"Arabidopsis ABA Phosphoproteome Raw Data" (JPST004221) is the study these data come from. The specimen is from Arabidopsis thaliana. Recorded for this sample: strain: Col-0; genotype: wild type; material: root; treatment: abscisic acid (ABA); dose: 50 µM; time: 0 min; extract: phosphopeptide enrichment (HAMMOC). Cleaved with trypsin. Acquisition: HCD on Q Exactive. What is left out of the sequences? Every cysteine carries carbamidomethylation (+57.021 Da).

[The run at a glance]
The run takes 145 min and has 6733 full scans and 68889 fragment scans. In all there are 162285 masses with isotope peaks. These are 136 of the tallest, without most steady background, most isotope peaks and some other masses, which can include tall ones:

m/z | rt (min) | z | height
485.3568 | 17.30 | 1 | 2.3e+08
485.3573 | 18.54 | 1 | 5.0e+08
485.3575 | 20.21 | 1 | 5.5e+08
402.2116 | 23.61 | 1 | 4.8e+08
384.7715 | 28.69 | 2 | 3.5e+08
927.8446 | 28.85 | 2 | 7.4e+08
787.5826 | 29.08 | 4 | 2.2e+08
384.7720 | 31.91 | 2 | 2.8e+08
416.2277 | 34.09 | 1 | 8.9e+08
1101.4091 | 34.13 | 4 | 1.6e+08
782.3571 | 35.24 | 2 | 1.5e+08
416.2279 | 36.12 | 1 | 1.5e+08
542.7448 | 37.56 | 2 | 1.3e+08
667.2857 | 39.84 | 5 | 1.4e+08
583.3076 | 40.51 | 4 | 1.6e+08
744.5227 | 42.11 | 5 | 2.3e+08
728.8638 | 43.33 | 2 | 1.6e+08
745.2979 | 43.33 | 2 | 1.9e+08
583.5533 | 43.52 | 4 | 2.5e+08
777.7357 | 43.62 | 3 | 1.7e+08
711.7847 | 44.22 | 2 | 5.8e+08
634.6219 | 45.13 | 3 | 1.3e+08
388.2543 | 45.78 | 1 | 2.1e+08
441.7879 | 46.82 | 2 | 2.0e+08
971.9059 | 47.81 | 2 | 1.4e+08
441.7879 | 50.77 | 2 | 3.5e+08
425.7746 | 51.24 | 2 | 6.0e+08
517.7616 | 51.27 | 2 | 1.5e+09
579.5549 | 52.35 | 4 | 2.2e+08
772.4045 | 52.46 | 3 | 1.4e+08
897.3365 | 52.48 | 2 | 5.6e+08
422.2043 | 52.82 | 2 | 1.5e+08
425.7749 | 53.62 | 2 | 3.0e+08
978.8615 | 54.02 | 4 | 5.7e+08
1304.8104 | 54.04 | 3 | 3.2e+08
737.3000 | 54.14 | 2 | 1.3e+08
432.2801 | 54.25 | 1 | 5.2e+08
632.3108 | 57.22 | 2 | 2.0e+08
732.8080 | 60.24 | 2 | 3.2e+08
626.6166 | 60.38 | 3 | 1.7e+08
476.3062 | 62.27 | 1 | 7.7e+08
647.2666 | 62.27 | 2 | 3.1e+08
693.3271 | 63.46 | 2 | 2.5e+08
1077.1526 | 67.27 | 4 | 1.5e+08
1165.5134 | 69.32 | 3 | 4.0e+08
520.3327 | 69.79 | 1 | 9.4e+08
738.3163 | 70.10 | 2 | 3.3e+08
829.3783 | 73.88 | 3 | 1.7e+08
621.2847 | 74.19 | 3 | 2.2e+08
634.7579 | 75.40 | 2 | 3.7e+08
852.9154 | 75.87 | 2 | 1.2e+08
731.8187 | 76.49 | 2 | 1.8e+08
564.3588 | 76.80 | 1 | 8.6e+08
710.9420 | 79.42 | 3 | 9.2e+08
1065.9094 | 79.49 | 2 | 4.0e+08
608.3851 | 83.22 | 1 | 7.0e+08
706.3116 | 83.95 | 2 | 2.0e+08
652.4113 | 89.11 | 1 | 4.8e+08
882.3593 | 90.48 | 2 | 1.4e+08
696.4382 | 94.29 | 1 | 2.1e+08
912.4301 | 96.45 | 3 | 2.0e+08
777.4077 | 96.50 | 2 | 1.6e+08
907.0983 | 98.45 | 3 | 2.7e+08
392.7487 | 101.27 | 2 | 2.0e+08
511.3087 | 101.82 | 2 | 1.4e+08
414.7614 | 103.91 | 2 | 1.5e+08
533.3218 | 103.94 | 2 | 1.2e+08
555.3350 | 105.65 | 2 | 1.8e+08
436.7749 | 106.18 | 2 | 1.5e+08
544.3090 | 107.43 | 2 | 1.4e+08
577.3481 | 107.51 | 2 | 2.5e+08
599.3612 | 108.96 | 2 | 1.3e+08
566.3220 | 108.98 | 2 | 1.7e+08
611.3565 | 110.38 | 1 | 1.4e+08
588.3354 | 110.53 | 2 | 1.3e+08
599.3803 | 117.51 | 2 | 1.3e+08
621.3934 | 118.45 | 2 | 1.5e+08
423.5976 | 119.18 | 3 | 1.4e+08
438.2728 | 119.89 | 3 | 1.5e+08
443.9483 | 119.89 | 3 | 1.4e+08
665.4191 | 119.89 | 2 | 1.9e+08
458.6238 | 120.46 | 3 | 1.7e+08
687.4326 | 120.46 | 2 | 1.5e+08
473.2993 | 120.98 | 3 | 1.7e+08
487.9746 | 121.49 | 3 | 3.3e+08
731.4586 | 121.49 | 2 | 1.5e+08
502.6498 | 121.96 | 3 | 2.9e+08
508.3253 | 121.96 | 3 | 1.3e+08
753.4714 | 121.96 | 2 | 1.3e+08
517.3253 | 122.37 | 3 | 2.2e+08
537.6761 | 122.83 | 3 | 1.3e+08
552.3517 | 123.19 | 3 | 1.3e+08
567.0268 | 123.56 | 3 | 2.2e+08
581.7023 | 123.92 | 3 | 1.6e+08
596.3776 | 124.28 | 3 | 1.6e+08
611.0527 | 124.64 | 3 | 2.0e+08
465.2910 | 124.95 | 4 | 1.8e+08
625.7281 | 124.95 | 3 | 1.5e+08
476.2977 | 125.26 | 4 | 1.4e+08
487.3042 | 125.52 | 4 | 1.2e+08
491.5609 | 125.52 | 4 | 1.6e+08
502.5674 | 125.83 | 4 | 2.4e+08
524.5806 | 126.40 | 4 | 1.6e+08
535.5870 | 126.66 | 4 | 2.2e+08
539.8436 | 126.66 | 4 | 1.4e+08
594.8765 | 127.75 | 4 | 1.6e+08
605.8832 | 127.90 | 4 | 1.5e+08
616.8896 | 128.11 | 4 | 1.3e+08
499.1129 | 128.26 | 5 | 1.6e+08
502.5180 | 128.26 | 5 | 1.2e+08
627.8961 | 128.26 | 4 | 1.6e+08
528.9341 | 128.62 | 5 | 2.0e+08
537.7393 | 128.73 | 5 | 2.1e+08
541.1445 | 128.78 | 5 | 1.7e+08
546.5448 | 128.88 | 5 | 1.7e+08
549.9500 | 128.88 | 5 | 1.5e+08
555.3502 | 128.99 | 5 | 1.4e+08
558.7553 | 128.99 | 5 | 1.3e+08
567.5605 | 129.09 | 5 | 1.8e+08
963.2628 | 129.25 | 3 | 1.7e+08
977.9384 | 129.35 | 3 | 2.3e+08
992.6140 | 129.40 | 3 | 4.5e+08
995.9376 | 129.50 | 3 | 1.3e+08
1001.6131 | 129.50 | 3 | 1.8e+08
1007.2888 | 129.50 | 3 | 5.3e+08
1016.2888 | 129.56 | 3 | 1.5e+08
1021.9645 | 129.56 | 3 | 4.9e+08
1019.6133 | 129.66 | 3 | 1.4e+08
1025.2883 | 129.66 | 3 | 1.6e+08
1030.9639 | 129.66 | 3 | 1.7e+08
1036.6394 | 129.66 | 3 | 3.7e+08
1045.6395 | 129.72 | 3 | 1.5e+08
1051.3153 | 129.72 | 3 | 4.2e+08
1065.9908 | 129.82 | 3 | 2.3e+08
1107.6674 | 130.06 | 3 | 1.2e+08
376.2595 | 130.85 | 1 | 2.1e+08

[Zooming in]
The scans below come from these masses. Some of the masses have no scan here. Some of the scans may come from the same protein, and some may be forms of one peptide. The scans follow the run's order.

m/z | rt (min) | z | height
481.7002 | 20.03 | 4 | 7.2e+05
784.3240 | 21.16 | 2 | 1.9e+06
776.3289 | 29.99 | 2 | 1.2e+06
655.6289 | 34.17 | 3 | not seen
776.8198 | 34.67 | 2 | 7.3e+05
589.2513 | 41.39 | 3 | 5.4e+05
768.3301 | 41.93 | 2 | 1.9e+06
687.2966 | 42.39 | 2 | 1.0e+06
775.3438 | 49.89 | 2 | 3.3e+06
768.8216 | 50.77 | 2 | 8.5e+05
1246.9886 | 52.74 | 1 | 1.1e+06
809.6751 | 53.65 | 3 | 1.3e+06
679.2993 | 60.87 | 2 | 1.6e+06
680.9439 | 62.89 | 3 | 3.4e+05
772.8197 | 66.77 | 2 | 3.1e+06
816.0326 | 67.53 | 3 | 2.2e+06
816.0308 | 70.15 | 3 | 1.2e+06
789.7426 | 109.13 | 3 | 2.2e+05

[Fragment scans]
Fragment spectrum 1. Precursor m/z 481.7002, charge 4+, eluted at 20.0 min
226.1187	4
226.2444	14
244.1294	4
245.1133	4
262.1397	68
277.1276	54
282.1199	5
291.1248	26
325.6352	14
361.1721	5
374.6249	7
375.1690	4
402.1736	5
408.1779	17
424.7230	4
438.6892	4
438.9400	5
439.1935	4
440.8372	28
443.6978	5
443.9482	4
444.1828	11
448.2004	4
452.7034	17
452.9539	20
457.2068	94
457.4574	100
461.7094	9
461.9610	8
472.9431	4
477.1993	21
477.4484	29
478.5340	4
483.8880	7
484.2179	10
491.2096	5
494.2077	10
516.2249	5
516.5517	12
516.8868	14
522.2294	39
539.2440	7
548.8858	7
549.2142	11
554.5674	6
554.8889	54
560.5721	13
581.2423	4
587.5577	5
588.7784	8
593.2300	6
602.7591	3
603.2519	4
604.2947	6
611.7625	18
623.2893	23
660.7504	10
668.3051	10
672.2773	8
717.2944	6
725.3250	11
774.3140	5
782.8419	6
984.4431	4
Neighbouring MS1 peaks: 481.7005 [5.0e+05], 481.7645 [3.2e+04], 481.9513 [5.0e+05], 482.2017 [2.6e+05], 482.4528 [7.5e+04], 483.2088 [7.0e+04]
Labelled peaks:
mz,ion
244.1294,y2-H2O
245.1133,y2-NH3
262.1397,y2
282.1199,b5-H2O^2
291.1248,b5^2
325.6352,b6-H3PO4^2
374.6249,b6^2
375.1690,b7-H3PO4^2
438.6892,y14^4
438.9400,y14^4 isotope
439.1935,y14^4 2nd isotope
440.8372,b11^3
444.1828,b4
457.2068,precursor-H3PO4^4
457.4574,precursor-H3PO4^4 isotope
477.1993,precursor-H2O^4
477.4484,precursor-NH3^4
478.5340,b12^3
491.2096,y4
494.2077,y12^3
539.2440,y9^2
554.8889,b14^3
581.2423,b5
588.7784,y10^2
593.2300,b15^3
604.2947,y5
611.7625,b11-H3PO4^2
623.2893,y11-H3PO4^2
660.7504,b11^2
668.3051,b12-H3PO4^2
672.2773,y11^2
717.2944,b12^2
725.3250,b13-H3PO4^2
774.3140,b13^2
782.8419,b14-H3PO4^2
Candidate sequences: {"GDRDHS(ph)VDRSDLNDDK": "99%"}

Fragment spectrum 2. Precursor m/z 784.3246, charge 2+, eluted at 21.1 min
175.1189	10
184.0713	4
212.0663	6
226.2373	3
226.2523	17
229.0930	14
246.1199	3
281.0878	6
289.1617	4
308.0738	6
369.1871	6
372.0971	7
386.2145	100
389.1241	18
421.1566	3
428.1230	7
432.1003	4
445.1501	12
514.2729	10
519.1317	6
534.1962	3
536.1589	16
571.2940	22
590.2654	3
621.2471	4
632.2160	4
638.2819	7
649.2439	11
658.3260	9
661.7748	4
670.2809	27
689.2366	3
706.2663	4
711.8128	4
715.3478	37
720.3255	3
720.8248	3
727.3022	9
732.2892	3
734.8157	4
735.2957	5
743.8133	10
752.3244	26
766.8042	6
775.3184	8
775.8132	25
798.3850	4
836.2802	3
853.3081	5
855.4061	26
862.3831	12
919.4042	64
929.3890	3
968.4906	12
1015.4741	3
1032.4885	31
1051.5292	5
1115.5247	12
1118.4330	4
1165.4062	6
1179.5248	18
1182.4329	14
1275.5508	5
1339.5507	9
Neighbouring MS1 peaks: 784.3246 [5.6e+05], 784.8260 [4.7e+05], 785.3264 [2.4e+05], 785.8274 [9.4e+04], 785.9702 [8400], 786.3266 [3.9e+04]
Labelled peaks:
mz,ion
175.1189,y1
212.0663,b2-NH3
229.0930,b2
289.1617,y2
308.0738,internal-CM(ox)
369.1871,y3-NH3
372.0971,b3-NH3
386.2145,y3
389.1241,b3
421.1566,internal-CM(ox)L
514.2729,y4
519.1317,b4-NH3
536.1589,b4
571.2940,y5
590.2654,y11^2
621.2471,a5
632.2160,b5-NH3
638.2819,y12-CH4SO^2
649.2439,b5
658.3260,y6
670.2809,y12^2
689.2366,b6-NH3
706.2663,b6
715.3478,y7
727.3022,y13^2
752.3244,precursor-CH4SO^2
775.3184,precursor-H2O^2
775.8132,precursor-NH3^2
798.3850,y8-CH4SO
836.2802,b7-NH3
855.4061,y9-CH4SO
862.3831,y8
919.4042,y9
968.4906,y10-CH4SO
1032.4885,y10
1115.5247,y11-CH4SO
1118.4330,b11-CH4SO
1165.4062,b11-NH3
1179.5248,y11
1182.4329,b11
1275.5508,y12-CH4SO
1339.5507,y12
Candidate sequences: {"NNCM(ox)LGM(ox)GSGQPNR": "99%"}

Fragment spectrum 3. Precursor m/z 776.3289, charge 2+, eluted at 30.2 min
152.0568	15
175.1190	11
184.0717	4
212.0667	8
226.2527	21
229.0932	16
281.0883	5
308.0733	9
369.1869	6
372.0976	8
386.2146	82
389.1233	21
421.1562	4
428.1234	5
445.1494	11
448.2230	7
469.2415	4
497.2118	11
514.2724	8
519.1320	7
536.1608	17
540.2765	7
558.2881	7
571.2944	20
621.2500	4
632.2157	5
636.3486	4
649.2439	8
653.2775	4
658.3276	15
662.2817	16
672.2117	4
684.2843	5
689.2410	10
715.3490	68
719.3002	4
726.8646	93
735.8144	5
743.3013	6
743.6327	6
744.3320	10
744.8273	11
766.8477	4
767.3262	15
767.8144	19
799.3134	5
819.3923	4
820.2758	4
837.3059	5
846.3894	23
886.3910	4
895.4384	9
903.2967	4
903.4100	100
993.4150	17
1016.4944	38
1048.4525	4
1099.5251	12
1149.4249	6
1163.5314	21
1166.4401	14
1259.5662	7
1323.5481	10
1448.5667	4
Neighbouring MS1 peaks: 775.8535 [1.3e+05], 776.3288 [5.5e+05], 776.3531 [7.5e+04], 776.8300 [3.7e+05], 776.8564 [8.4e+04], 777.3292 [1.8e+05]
Against scan 2, the neutral mass is about 15.99 Da lighter. Shared peaks include scan 2's b4, b5, y1, y3, y4, y5, y6 and y7. Shifted by that mass: that scan's b11 to 1166.4401, y8 to 846.3894, y9 to 903.4100, y10 to 1016.4944, y11 to 1163.5314.
Labelled peaks:
mz,ion
175.1190,y1
212.0667,b2-NH3
229.0932,b2
308.0733,internal-CM(ox)
369.1869,y3-NH3
372.0976,b3-NH3
386.2146,y3
389.1233,b3
421.1562,internal-CM(ox)L
514.2724,y4
519.1320,b4-NH3
536.1608,b4
571.2944,y5
621.2500,a5
632.2157,b5-NH3
649.2439,b5
653.2775,y12-H2O^2
658.3276,y6
662.2817,y12^2
689.2410,b6-NH3
715.3490,y7
719.3002,y13^2
744.3320,precursor-CH4SO^2
744.8273,precursor-CH4SO^2 isotope
767.3262,precursor-H2O^2
767.8144,precursor-NH3^2
820.2758,b7-NH3
837.3059,b7
846.3894,y8
886.3910,y9-NH3
903.4100,y9
1016.4944,y10
1099.5251,y11-CH4SO
1163.5314,y11
1166.4401,b11
1259.5662,y12-CH4SO
Candidate sequences: {"NNCM(ox)LGMGSGQPNR": "99%"}

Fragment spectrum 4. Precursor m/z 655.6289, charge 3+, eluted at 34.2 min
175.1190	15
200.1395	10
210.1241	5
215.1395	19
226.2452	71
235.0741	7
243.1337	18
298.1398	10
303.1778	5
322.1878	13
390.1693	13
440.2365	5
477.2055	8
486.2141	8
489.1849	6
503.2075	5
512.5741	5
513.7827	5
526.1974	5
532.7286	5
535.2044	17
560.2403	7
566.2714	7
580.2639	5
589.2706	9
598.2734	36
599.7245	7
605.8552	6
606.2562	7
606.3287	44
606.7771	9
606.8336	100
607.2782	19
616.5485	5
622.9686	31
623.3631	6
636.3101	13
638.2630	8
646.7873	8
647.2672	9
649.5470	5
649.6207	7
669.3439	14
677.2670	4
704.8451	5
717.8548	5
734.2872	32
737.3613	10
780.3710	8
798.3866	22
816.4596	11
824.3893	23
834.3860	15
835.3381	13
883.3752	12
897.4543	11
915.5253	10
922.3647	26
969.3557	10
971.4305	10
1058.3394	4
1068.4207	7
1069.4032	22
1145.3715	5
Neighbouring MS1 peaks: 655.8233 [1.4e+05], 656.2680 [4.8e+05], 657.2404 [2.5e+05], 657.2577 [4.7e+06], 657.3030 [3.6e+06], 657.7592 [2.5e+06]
Labelled peaks:
mz,ion
175.1190,y1
200.1395,b2
303.1778,y2
440.2365,y3
526.1974,b10-NH3^2
622.9686,precursor-H3PO4^3
649.6207,precursor-H2O^3
669.3439,y5
704.8451,y12-H3PO4^2
780.3710,y6-H2O
798.3866,y6
834.3860,y15-H3PO4^2
883.3752,y15^2
897.4543,y7
969.3557,b9
1068.4207,b10
Candidate sequences: {"AKGSDS(ph)VEDVVETQHQR": "85%", "AKGS(ph)DSVEDVVETQHQR": "10%"}
Localization is not certain.

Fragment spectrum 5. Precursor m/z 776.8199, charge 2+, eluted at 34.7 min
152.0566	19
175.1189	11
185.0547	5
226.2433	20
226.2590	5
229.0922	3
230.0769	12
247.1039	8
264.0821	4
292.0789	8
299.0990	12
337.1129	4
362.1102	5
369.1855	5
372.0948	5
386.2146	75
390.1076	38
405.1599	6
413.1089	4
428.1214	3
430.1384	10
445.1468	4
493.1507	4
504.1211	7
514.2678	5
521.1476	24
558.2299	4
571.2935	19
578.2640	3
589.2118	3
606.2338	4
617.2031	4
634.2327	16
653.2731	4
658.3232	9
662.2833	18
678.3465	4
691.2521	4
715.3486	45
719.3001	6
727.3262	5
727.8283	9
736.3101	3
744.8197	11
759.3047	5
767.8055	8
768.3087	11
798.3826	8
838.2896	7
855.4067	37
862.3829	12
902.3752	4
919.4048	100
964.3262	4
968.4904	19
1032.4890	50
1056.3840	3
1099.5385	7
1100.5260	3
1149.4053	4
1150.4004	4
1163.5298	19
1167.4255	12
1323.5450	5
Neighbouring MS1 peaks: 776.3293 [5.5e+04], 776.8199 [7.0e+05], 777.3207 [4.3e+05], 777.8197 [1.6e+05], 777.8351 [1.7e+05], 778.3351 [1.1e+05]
Against scan 3, the neutral mass is about 0.98 Da heavier. The peaks in common include that scan's y1, y3, y4, y5, y6, y7, y11 and y12^2. Moved by the same mass: scan 3's b2 to 230.0769, b3 to 390.1076, b7 to 838.2896, b11 to 1167.4255.
Labelled peaks:
mz,ion
175.1189,y1
230.0769,b2
264.0821,internal-CM-CO
292.0789,internal-CM
362.1102,a3
369.1855,y3-NH3
372.0948,b3-H2O
386.2146,y3
390.1076,b3
405.1599,internal-CML
493.1507,a4
504.1211,b4-NH3
514.2678,y4
521.1476,b4
571.2935,y5
606.2338,a5
617.2031,b5-NH3
634.2327,b5
653.2731,y12-H2O^2
658.3232,y6
662.2833,y12^2
691.2521,b6
715.3486,y7
744.8197,precursor-CH4SO^2
767.8055,precursor-H2O^2
768.3087,precursor-NH3^2
798.3826,y8-CH4SO
838.2896,b7
855.4067,y9-CH4SO
862.3829,y8
902.3752,y9-NH3
919.4048,y9
964.3262,b9-H2O
968.4904,y10-CH4SO
1032.4890,y10
1149.4053,b11-H2O
1150.4004,b11-NH3
1163.5298,y11
1167.4255,b11
Candidate sequences: {"NN(deam)CMLGM(ox)GSGQPNR": "50%", "N(deam)NCMLGM(ox)GSGQPNR": "45%"}
Localization is not certain.

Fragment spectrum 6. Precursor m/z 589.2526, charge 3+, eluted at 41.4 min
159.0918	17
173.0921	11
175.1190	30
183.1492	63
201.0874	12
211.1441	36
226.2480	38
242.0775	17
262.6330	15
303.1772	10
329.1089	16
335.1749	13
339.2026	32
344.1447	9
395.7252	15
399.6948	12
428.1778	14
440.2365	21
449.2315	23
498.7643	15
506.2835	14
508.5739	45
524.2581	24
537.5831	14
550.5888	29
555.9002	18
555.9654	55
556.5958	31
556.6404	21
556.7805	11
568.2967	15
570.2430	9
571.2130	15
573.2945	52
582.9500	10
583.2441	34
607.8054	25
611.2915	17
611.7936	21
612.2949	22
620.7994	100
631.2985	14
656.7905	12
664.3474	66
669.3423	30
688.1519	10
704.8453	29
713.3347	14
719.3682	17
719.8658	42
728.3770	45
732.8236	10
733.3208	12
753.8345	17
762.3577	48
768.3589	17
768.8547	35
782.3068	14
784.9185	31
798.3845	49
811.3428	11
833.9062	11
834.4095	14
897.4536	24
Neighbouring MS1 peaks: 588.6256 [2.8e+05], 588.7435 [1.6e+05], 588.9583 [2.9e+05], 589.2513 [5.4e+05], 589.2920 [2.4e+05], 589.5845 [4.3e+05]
Compared with scan 4, this peptide measures about 199.13 Da lighter. Recurring here: that scan's y1, y2, y3, y5, y6 and y7.
Labelled peaks:
mz,ion
175.1190,y1
242.0775,b3-H2O
303.1772,y2
329.1089,b4-H3PO4
335.1749,y5^2
344.1447,internal-VED
399.6948,y6^2
428.1778,b5-H3PO4
440.2365,y3
449.2315,y7^2
498.7643,y8^2
556.5958,precursor-H3PO4^3
568.2967,y4
570.2430,y14^3
583.2441,precursor-H2O^3
611.7936,y10-H2O^2
612.2949,y10-H2O^2 isotope
620.7994,y10^2
669.3423,y5
704.8453,y12-H3PO4^2
753.8345,y12^2
762.3577,y13-H3PO4^2
798.3845,y6
811.3428,y13^2
897.4536,y7
Candidate sequences: {"GSDS(ph)VEDVVETQHQR": "99%"}

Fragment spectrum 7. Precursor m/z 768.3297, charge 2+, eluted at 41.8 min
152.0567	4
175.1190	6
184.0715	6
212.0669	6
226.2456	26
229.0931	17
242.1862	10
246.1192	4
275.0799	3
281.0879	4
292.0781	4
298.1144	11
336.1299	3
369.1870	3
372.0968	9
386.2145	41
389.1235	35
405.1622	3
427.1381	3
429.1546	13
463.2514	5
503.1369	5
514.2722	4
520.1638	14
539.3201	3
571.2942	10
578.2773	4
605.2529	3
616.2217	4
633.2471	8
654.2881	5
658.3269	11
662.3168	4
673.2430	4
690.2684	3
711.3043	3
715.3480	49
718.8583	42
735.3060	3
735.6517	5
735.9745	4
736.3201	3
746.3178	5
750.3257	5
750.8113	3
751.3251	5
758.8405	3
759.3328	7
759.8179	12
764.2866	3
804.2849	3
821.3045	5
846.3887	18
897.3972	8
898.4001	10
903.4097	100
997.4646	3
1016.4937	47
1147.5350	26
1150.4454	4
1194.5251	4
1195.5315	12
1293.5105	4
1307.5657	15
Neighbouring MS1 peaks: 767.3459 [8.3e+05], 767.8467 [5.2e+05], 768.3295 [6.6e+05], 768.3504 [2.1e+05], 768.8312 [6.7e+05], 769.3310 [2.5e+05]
Compared with scan 3, the neutral mass is about 16.00 Da lighter. Shared peaks include that scan's y3, y4, y5, y6, y7, y8, y9 and y10. Moved by the same mass: that scan's b4 to 520.1638, b5 to 633.2471, b7 to 821.3045, b11 to 1150.4454, y11 to 1147.5350.
Labelled peaks:
mz,ion
175.1190,y1
212.0669,b2-NH3
229.0931,b2
275.0799,internal-NC
292.0781,internal-CM
369.1870,y3-NH3
372.0968,b3-NH3
386.2145,y3
389.1235,b3
405.1622,internal-CML
503.1369,b4-NH3
514.2722,y4
520.1638,b4
571.2942,y5
605.2529,a5
616.2217,b5-NH3
633.2471,b5
654.2881,y12^2
658.3269,y6
673.2430,b6-NH3
690.2684,b6
711.3043,y13^2
715.3480,y7
759.8179,precursor-NH3^2
804.2849,b7-NH3
821.3045,b7
846.3887,y8
903.4097,y9
1016.4937,y10
1147.5350,y11
1150.4454,b11
1307.5657,y12
Candidate sequences: {"NNCMLGMGSGQPNR": "99%"}

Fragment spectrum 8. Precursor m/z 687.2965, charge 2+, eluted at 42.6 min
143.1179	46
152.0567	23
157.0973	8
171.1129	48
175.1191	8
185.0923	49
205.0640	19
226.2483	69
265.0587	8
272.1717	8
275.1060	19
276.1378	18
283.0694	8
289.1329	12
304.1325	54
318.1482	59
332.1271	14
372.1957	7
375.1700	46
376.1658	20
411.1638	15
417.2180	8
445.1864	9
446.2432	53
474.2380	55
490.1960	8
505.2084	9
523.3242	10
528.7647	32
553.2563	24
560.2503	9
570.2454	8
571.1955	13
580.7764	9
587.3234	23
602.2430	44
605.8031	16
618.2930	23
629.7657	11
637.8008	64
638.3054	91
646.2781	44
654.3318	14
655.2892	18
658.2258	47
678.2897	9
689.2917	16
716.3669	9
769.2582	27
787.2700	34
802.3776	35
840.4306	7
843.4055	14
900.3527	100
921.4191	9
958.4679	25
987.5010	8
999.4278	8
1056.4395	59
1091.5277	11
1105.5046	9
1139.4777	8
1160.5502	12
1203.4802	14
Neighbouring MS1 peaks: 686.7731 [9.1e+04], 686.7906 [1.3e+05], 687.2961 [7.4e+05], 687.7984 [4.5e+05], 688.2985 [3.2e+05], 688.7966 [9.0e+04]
Labelled peaks:
mz,ion
143.1179,a2
157.0973,internal-GV
171.1129,b2
185.0923,y2-H3PO4
205.0640,internal-M(ox)G
265.0587,y2-H2O
283.0694,y2
289.1329,internal-CK
304.1325,internal-VM(ox)G
318.1482,b3
375.1700,b4
376.1658,internal-SCK
411.1638,y3
417.2180,internal-M(ox)GVI
446.2432,a5
474.2380,b5
490.1960,internal-IESC
505.2084,internal-ESCK
523.3242,b6-CH4SO
553.2563,y10-H3PO4^2
560.2503,y5-H3PO4
570.2454,y10-CH4SO^2
571.1955,y4
580.7764,b11-H3PO4^2
587.3234,b6
602.2430,y10^2
629.7657,b11^2
638.3054,precursor-H3PO4^2
658.2258,y5
678.2897,precursor-H2O^2
689.2917,y6-H3PO4
716.3669,b7
769.2582,y6-H2O
787.2700,y6
802.3776,y7-H3PO4
900.3527,y7
958.4679,y9-H3PO4
999.4278,y8
1056.4395,y9
1091.5277,b10
1105.5046,y10-H3PO4
1139.4777,y10-CH4SO
1160.5502,b11-H3PO4
1203.4802,y10
Candidate sequences: {"AVM(ox)GVIESCKS(ph)P": "99%"}

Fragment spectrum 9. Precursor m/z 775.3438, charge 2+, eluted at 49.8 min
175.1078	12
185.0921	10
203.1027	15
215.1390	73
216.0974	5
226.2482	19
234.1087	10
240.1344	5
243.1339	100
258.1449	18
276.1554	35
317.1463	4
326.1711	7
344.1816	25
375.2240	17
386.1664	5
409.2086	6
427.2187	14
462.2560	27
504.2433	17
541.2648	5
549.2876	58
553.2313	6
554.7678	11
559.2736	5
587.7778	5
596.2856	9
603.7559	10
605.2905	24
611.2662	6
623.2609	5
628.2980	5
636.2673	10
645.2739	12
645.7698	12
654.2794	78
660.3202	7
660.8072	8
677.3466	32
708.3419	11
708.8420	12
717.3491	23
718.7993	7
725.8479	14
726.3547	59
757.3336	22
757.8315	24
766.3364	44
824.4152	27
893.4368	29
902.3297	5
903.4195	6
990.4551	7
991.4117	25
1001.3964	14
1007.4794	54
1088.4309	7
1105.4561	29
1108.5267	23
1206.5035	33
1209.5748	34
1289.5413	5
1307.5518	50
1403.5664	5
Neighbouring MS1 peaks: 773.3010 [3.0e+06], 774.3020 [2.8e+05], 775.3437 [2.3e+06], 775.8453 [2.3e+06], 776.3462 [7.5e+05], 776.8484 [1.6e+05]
Labelled peaks:
mz,ion
175.1078,internal-TT-CO
185.0921,internal-TT-H2O
203.1027,internal-TT
215.1390,a2
216.0974,internal-TN
243.1339,b2
258.1449,y2-H2O
276.1554,y2
317.1463,internal-TTN
326.1711,b3-H2O
344.1816,b3
375.2240,y3
427.2187,b4-H2O
462.2560,y4
504.2433,y9-H3PO4^2
541.2648,b5-H2O
549.2876,y5
553.2313,y9^2
554.7678,y10-H3PO4^2
559.2736,b5
603.7559,y10^2
605.2905,y11-H3PO4^2
628.2980,b6-H3PO4
645.2739,y11-H2O^2
645.7698,y11-NH3^2
654.2794,y11^2
660.3202,y6-NH3
677.3466,y6
718.7993,y12^2
726.3547,precursor-H3PO4^2
766.3364,precursor-H2O^2
824.4152,y7
893.4368,y8-H3PO4
903.4195,b8-H3PO4
990.4551,b9-H3PO4
991.4117,y8
1001.3964,b8
1007.4794,y9-H3PO4
1088.4309,b9
1105.4561,y9
1108.5267,y10-H3PO4
1206.5035,y10
1209.5748,y11-H3PO4
1289.5413,y11-H2O
1307.5518,y11
1403.5664,b12
Candidate sequences: {"LETTNS(ph)FQSSVEK": "99%"}

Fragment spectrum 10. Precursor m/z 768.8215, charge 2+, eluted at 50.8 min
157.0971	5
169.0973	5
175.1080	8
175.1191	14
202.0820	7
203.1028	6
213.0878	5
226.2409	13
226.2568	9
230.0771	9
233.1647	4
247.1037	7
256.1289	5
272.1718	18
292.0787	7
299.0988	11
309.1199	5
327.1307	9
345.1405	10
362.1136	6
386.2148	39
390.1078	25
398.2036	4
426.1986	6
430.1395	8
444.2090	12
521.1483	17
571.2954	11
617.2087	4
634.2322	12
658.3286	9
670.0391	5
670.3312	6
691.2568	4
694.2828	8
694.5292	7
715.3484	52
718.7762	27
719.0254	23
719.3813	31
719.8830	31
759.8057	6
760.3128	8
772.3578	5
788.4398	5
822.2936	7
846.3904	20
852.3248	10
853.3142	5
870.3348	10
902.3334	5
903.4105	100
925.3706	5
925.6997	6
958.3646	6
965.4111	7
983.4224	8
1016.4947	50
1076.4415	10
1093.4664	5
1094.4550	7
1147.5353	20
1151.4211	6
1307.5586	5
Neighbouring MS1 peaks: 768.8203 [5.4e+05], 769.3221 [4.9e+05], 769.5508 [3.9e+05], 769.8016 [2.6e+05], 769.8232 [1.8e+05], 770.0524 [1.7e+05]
Relative to scan 7, this peptide measures about 0.98 Da heavier. Recurring here: scan 7's y5, y6, y7, y8, y9, y10, y11 and y12. Shifted by that mass: scan 7's b2 to 230.0771, b3 to 390.1078, b4 to 521.1483, b5 to 634.2322, b6 to 691.2568.
Labelled peaks:
mz,ion
175.1191,y1
202.0820,a2
230.0771,b2
292.0787,internal-CM
362.1136,a3
386.2148,y3
390.1078,b3
521.1483,b4
571.2954,y5
617.2087,b5-NH3
634.2322,b5
658.3286,y6
691.2568,b6
715.3484,y7
760.3128,precursor-NH3^2
822.2936,b7
846.3904,y8
903.4105,y9
1016.4947,y10
1147.5353,y11
1151.4211,b11
1307.5586,y12
Candidate sequences: {"N(deam)NCMLGMGSGQPNR": "55%", "NN(deam)CMLGMGSGQPNR": "45%"}
Localization is not certain.

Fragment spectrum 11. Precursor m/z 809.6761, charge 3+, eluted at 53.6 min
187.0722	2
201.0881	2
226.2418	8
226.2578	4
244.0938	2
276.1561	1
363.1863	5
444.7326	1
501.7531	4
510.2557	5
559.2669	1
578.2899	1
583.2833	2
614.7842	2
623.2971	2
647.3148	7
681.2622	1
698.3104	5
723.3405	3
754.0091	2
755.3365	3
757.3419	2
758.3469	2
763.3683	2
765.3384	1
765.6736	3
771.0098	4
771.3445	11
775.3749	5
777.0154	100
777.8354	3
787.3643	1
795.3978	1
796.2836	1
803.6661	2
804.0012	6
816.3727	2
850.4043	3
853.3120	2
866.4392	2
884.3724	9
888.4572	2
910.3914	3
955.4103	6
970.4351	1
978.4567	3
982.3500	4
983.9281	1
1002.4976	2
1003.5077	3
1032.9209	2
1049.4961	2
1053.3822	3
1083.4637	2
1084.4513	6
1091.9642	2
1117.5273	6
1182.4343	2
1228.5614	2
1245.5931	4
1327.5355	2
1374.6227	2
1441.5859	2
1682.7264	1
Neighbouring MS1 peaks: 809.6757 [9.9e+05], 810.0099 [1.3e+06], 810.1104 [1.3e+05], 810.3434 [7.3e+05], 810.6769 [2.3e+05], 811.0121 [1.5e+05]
Labelled peaks:
mz,ion
187.0722,internal-GE
201.0881,internal-EA
244.0938,internal-QD
276.1561,y2
363.1863,y3
444.7326,y7^2
501.7531,y8^2
510.2557,y4
559.2669,y9^2
583.2833,b5-H3PO4
614.7842,y10-NH3^2
623.2971,y10^2
647.3148,y5
681.2622,b5
698.3104,b6-H3PO4
723.3405,y12^2
754.0091,y19^3
755.3365,b7-H3PO4
758.3469,y6-NH3
775.3749,y6
777.0154,precursor-H3PO4^3
777.8354,b14-H3PO4^2
796.2836,b6
803.6661,precursor-H2O^3
804.0012,precursor-NH3^3
816.3727,y14^2
853.3120,b7
884.3724,b8-H3PO4
888.4572,y7
910.3914,b16-H3PO4^2
955.4103,b9-H3PO4
982.3500,b8
983.9281,b17-H3PO4^2
1002.4976,y8
1003.5077,y8 isotope
1032.9209,b17^2
1053.3822,b9
1084.4513,b10-H3PO4
1091.9642,b19-H3PO4^2
1117.5273,y9
1182.4343,b10
1228.5614,y10-NH3
1245.5931,y10
1327.5355,b12-H3PO4
1374.6227,y11
1441.5859,b13-H3PO4
1682.7264,b15-H3PO4
Candidate sequences: {"S(ph)RDLEDGEAEQDNLQHFSEK": "99%"}

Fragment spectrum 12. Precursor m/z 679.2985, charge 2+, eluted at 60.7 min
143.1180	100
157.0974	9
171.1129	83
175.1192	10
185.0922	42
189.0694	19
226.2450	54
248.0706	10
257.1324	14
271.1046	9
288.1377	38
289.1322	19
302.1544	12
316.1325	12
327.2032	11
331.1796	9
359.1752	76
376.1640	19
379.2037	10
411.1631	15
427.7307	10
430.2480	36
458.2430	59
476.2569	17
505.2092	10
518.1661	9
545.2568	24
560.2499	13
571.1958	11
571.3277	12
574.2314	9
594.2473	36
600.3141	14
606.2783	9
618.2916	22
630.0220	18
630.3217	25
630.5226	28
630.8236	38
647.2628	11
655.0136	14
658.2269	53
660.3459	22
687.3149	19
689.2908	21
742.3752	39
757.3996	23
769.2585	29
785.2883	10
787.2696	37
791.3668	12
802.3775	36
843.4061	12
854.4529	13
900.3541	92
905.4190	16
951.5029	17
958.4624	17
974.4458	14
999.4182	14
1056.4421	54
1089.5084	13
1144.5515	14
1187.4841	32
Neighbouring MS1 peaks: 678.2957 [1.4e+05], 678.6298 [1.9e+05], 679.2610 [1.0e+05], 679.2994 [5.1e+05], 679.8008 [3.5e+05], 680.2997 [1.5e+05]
Compared with scan 8, the neutral mass is about 16.00 Da lighter. Recurring here: that scan's b2, y3, y4, y5, y6, y7, y8 and y9. Shifted by that mass: scan 8's b3 to 302.1544, b4 to 359.1752, b5 to 458.2430, b6 to 571.3277, y10 to 1187.4841.
Labelled peaks:
mz,ion
143.1180,a2
157.0974,internal-GV
171.1129,b2
185.0922,y2-H3PO4
189.0694,internal-MG
248.0706,internal-SC
288.1377,internal-VMG
289.1322,internal-CK
302.1544,b3
331.1796,a4
359.1752,b4
376.1640,internal-SCK
411.1631,y3
430.2480,a5
458.2430,b5
505.2092,internal-ESCK
545.2568,y10-H3PO4^2
560.2499,y5-H3PO4
571.1958,y4
571.3277,b6
594.2473,y10^2
658.2269,y5
689.2908,y6-H3PO4
769.2585,y6-H2O
787.2696,y6
802.3775,y7-H3PO4
900.3541,y7
958.4624,y9-H3PO4
999.4182,y8
1056.4421,y9
1089.5084,y10-H3PO4
1144.5515,b11-H3PO4
1187.4841,y10
Candidate sequences: {"AVMGVIESCKS(ph)P": "99%"}

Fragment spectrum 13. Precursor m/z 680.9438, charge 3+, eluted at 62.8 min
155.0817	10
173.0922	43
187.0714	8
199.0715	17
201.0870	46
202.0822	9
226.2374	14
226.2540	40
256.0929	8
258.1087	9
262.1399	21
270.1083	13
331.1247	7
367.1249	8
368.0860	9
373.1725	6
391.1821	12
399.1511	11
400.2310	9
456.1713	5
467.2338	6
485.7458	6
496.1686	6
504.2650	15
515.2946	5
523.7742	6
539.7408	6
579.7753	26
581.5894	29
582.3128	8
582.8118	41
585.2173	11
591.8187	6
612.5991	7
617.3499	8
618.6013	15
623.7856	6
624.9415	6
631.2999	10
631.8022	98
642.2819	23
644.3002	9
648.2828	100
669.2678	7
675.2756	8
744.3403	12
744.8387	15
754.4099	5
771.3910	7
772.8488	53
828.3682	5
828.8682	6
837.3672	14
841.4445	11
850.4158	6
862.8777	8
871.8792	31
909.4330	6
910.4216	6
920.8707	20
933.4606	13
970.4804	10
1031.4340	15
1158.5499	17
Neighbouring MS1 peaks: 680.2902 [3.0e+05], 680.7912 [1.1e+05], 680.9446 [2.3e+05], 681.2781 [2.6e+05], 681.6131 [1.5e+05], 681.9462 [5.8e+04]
Labelled peaks:
mz,ion
173.0922,a2
187.0714,internal-EG
201.0870,b2
258.1087,internal-GEA
262.1399,y2
270.1083,b3-H3PO4
368.0860,b3
373.1725,y3-H2O
391.1821,y3
399.1511,b4-H3PO4
456.1713,b5-H3PO4
485.7458,y8^2
504.2650,y4
579.7753,y10^2
585.2173,b6-H3PO4
617.3499,y5
644.3002,y11^2
648.2828,precursor-H3PO4^3
744.3403,y13^2
744.8387,y13^2 isotope
754.4099,y6
772.8488,y14^2
828.3682,y15-H2O^2
828.8682,y15-H2O^2 isotope
837.3672,y15^2
841.4445,y7
871.8792,y16-H3PO4^2
920.8707,y16^2
970.4804,y8
1158.5499,y10
Candidate sequences: {"AES(ph)EGEAEGMESHLIEDK": "99%"}

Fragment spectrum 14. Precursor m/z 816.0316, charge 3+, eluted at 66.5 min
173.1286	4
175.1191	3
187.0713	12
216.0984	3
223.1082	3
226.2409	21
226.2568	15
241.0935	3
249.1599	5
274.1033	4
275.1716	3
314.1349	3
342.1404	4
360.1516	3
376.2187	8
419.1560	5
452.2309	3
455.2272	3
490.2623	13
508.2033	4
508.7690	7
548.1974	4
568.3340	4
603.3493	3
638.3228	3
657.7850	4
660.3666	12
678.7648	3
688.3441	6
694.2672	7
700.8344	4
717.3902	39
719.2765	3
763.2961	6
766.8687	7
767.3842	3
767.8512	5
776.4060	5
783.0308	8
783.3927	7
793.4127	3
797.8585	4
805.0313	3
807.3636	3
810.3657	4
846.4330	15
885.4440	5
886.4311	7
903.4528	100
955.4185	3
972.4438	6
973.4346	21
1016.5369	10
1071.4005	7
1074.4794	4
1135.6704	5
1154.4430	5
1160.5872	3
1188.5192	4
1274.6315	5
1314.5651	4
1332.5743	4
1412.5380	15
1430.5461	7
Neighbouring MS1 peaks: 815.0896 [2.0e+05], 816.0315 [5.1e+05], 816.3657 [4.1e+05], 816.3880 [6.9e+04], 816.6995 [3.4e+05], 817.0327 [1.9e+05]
Labelled peaks:
mz,ion
187.0713,b2
216.0984,internal-NT
274.1033,b3
275.1716,y2
376.2187,y3
419.1560,b4-H2O
452.2309,y9^2
490.2623,y4
508.2033,internal-SYEQ
508.7690,y10^2
548.1974,b5-H2O
603.3493,y5
660.3666,y6
688.3441,y15^2
694.2672,b6
717.3902,y7
763.2961,b7-H3PO4
793.4127,y17^2
846.4330,y8
885.4440,y9-H2O
886.4311,y9-NH3
903.4528,y9
973.4346,b9-H3PO4
1016.5369,y10
1071.4005,b9
1074.4794,b10-H3PO4
1154.4430,b10-H2O
1160.5872,y12
1188.5192,b12-H3PO4
1274.6315,y14
1332.5743,b14-H3PO4
1412.5380,b14-H2O
1430.5461,b14
Candidate sequences: {"GESYEQS(ph)PITGGGSIGEGGINTQK": "99%"}

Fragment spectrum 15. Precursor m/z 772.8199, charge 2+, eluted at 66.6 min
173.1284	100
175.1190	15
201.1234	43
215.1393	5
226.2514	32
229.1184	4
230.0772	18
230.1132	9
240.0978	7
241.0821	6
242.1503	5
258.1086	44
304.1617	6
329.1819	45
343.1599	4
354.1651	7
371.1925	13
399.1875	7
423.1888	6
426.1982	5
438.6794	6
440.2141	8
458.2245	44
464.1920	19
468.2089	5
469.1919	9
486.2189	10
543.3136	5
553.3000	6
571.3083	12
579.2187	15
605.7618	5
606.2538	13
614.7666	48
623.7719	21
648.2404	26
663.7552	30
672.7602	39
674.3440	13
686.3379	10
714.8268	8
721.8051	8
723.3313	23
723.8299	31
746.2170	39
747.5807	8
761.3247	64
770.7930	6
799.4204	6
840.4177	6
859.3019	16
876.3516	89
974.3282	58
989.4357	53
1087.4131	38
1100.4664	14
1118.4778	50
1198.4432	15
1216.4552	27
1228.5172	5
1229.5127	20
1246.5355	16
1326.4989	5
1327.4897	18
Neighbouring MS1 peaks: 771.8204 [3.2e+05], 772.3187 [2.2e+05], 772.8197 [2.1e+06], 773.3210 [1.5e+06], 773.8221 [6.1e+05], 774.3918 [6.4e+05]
Labelled peaks:
mz,ion
173.1284,a2
175.1190,y1
201.1234,b2
229.1184,internal-LD
230.1132,internal-QE-CO
240.0978,internal-QE-H2O
242.1503,internal-IQ
258.1086,internal-QE
304.1617,y2
329.1819,b3
371.1925,internal-IQE
438.6794,y7-H3PO4^2
440.2141,b4-H2O
458.2245,b4
464.1920,y3
486.2189,internal-QELD
543.3136,a5
553.3000,b5-H2O
571.3083,b5
579.2187,y4
623.7719,y10-H3PO4^2
648.2404,y5-H3PO4
663.7552,y10-H2O^2
672.7602,y10^2
686.3379,b6
723.8299,precursor-H3PO4^2
746.2170,y5
761.3247,y6-H3PO4
799.4204,b7
859.3019,y6
876.3516,y7-H3PO4
974.3282,y7
989.4357,y8-H3PO4
1087.4131,y8
1118.4778,y9-H3PO4
1198.4432,y9-H2O
1216.4552,y9
1246.5355,y10-H3PO4
1326.4989,y10-H2O
1327.4897,y10-NH3
Candidate sequences: {"SIQELDLS(ph)DCER": "99%"}

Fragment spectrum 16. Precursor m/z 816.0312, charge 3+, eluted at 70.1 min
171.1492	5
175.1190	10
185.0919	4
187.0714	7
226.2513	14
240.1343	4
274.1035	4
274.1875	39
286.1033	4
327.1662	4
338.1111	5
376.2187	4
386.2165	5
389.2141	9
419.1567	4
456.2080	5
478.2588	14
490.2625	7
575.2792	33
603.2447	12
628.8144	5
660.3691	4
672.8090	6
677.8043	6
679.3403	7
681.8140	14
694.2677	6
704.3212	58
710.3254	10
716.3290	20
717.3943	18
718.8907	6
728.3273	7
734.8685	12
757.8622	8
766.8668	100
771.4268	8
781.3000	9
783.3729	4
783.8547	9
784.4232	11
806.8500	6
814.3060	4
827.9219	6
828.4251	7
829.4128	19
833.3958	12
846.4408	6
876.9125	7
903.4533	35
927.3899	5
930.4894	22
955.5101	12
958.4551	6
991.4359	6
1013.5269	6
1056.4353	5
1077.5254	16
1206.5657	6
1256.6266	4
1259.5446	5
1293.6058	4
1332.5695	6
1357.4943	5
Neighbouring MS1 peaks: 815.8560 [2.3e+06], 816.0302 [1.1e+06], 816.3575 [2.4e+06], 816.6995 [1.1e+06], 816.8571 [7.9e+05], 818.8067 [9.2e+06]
Same precursor as scan 14, but 4 min later. A modification may sit on another residue here, which would move the fragments between the two sites. Shared peaks include scan 14's b2, b3, b6, y3, y4, y6, y7 and y9.
Labelled peaks:
mz,ion
187.0714,b2
274.1035,b3
338.1111,internal-GS(ph)I
376.2187,y3
419.1567,b4-H2O
490.2625,y4
628.8144,y14-H3PO4^2
660.3691,y6
677.8043,y14^2
679.3403,y15-H3PO4^2
694.2677,b6
717.3943,y7
728.3273,y15^2
781.3000,b7
783.3729,precursor-H3PO4^3
827.9219,y18-H3PO4^2
828.4251,y8-H2O
829.4128,y8-NH3
833.3958,y17^2
876.9125,y18^2
903.4533,y9
991.4359,b9
1256.6266,y14-H3PO4
1332.5695,b14-H3PO4
Candidate sequences: {"GESYEQSPITGGGS(ph)IGEGGINTQK": "95%"}

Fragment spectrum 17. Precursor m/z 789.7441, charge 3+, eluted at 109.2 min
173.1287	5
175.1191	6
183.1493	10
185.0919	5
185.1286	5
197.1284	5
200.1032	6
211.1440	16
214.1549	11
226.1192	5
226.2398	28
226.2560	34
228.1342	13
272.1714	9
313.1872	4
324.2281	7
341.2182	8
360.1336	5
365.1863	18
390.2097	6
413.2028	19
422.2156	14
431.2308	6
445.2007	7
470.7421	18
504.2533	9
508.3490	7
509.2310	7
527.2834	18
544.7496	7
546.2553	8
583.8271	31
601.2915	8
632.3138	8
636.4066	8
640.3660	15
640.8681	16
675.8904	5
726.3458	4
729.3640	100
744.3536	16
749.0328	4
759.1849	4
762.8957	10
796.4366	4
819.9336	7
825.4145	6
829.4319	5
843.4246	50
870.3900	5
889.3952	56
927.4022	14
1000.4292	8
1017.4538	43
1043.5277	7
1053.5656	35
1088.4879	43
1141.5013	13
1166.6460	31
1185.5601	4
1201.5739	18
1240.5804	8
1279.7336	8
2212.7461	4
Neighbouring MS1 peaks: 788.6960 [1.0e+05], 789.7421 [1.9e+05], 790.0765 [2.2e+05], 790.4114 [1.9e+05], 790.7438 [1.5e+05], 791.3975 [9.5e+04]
Labelled peaks:
mz,ion
175.1191,y1
183.1493,internal-PL-CO
185.0919,b2
185.1286,internal-LA
197.1284,internal-VP
200.1032,internal-AQ
211.1440,internal-PL
226.1192,internal-PQ
313.1872,internal-LAQ
324.2281,internal-PLI
360.1336,internal-AQC
365.1863,y7^2
390.2097,y4
413.2028,b4
431.2308,internal-PSFV
445.2007,y8^2
504.2533,y5
508.3490,internal-PLILA
509.2310,y9^2
544.7496,y10^2
601.2915,y11^2
632.3138,y6
636.4066,internal-PLILAQ
726.3458,b7-H2O
729.3640,y7
744.3536,b7
762.8957,y14^2
825.4145,b8-H2O
843.4246,b8
889.3952,y8
1000.4292,y9-NH3
1017.4538,y9
1053.5656,b10
1088.4879,y10
1166.6460,b11
1201.5739,y11
1279.7336,b12
Candidate sequences: {"PSIDPSFVPLILAQCPQNGGTR": "99%"}

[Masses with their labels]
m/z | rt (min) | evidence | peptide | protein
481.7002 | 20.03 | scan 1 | GDRDHS(ph)VDRSDLNDDK | SNL2
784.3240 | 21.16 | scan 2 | NNCM(ox)LGM(ox)GSGQPNR | hypothetical protein (A0A7G2EHA6)
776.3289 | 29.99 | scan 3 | NNCM(ox)LGMGSGQPNR | hypothetical protein (A0A7G2EHA6)
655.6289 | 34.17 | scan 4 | AKGSDS(ph)VEDVVETQHQR (site uncertain) | SNL2
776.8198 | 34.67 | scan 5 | NN(deam)CMLGM(ox)GSGQPNR (site uncertain) | hypothetical protein (A0A7G2EHA6)
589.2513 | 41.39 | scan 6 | GSDS(ph)VEDVVETQHQR | SNL2
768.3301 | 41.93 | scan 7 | NNCMLGMGSGQPNR | hypothetical protein (A0A7G2EHA6)
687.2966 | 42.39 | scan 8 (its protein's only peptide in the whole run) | AVM(ox)GVIESCKS(ph)P | WAPL1 (rests on one peptide)
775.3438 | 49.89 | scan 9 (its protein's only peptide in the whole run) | LETTNS(ph)FQSSVEK | Synergin gamma C-terminal domain-containing protein (F4HYL8) (rests on one peptide)
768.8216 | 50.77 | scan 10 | N(deam)NCMLGMGSGQPNR (site uncertain) | hypothetical protein (A0A7G2EHA6)
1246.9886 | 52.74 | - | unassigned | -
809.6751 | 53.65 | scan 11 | S(ph)RDLEDGEAEQDNLQHFSEK | SNL2
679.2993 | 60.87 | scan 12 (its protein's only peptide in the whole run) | AVMGVIESCKS(ph)P | WAPL1 (rests on one peptide)
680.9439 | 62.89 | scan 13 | AES(ph)EGEAEGMESHLIEDK | SNL2
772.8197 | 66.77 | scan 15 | SIQELDLS(ph)DCER | SNL2
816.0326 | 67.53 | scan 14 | GESYEQS(ph)PITGGGSIGEGGINTQK | SNL2
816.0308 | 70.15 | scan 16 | GESYEQSPITGGGS(ph)IGEGGINTQK | SNL2
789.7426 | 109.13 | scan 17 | PSIDPSFVPLILAQCPQNGGTR | PER69

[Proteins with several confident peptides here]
- Scans 1, 4, 6, 11, 13, 14, 15 and 16: 7 peptides of Paired amphipathic helix protein Sin3-like 2 (SNL2, Q9LFQ3). These scans cover residues 24-47, 246-261, 283-302, 454-465, 742-758 and 1021-1038 of its 1367 residues.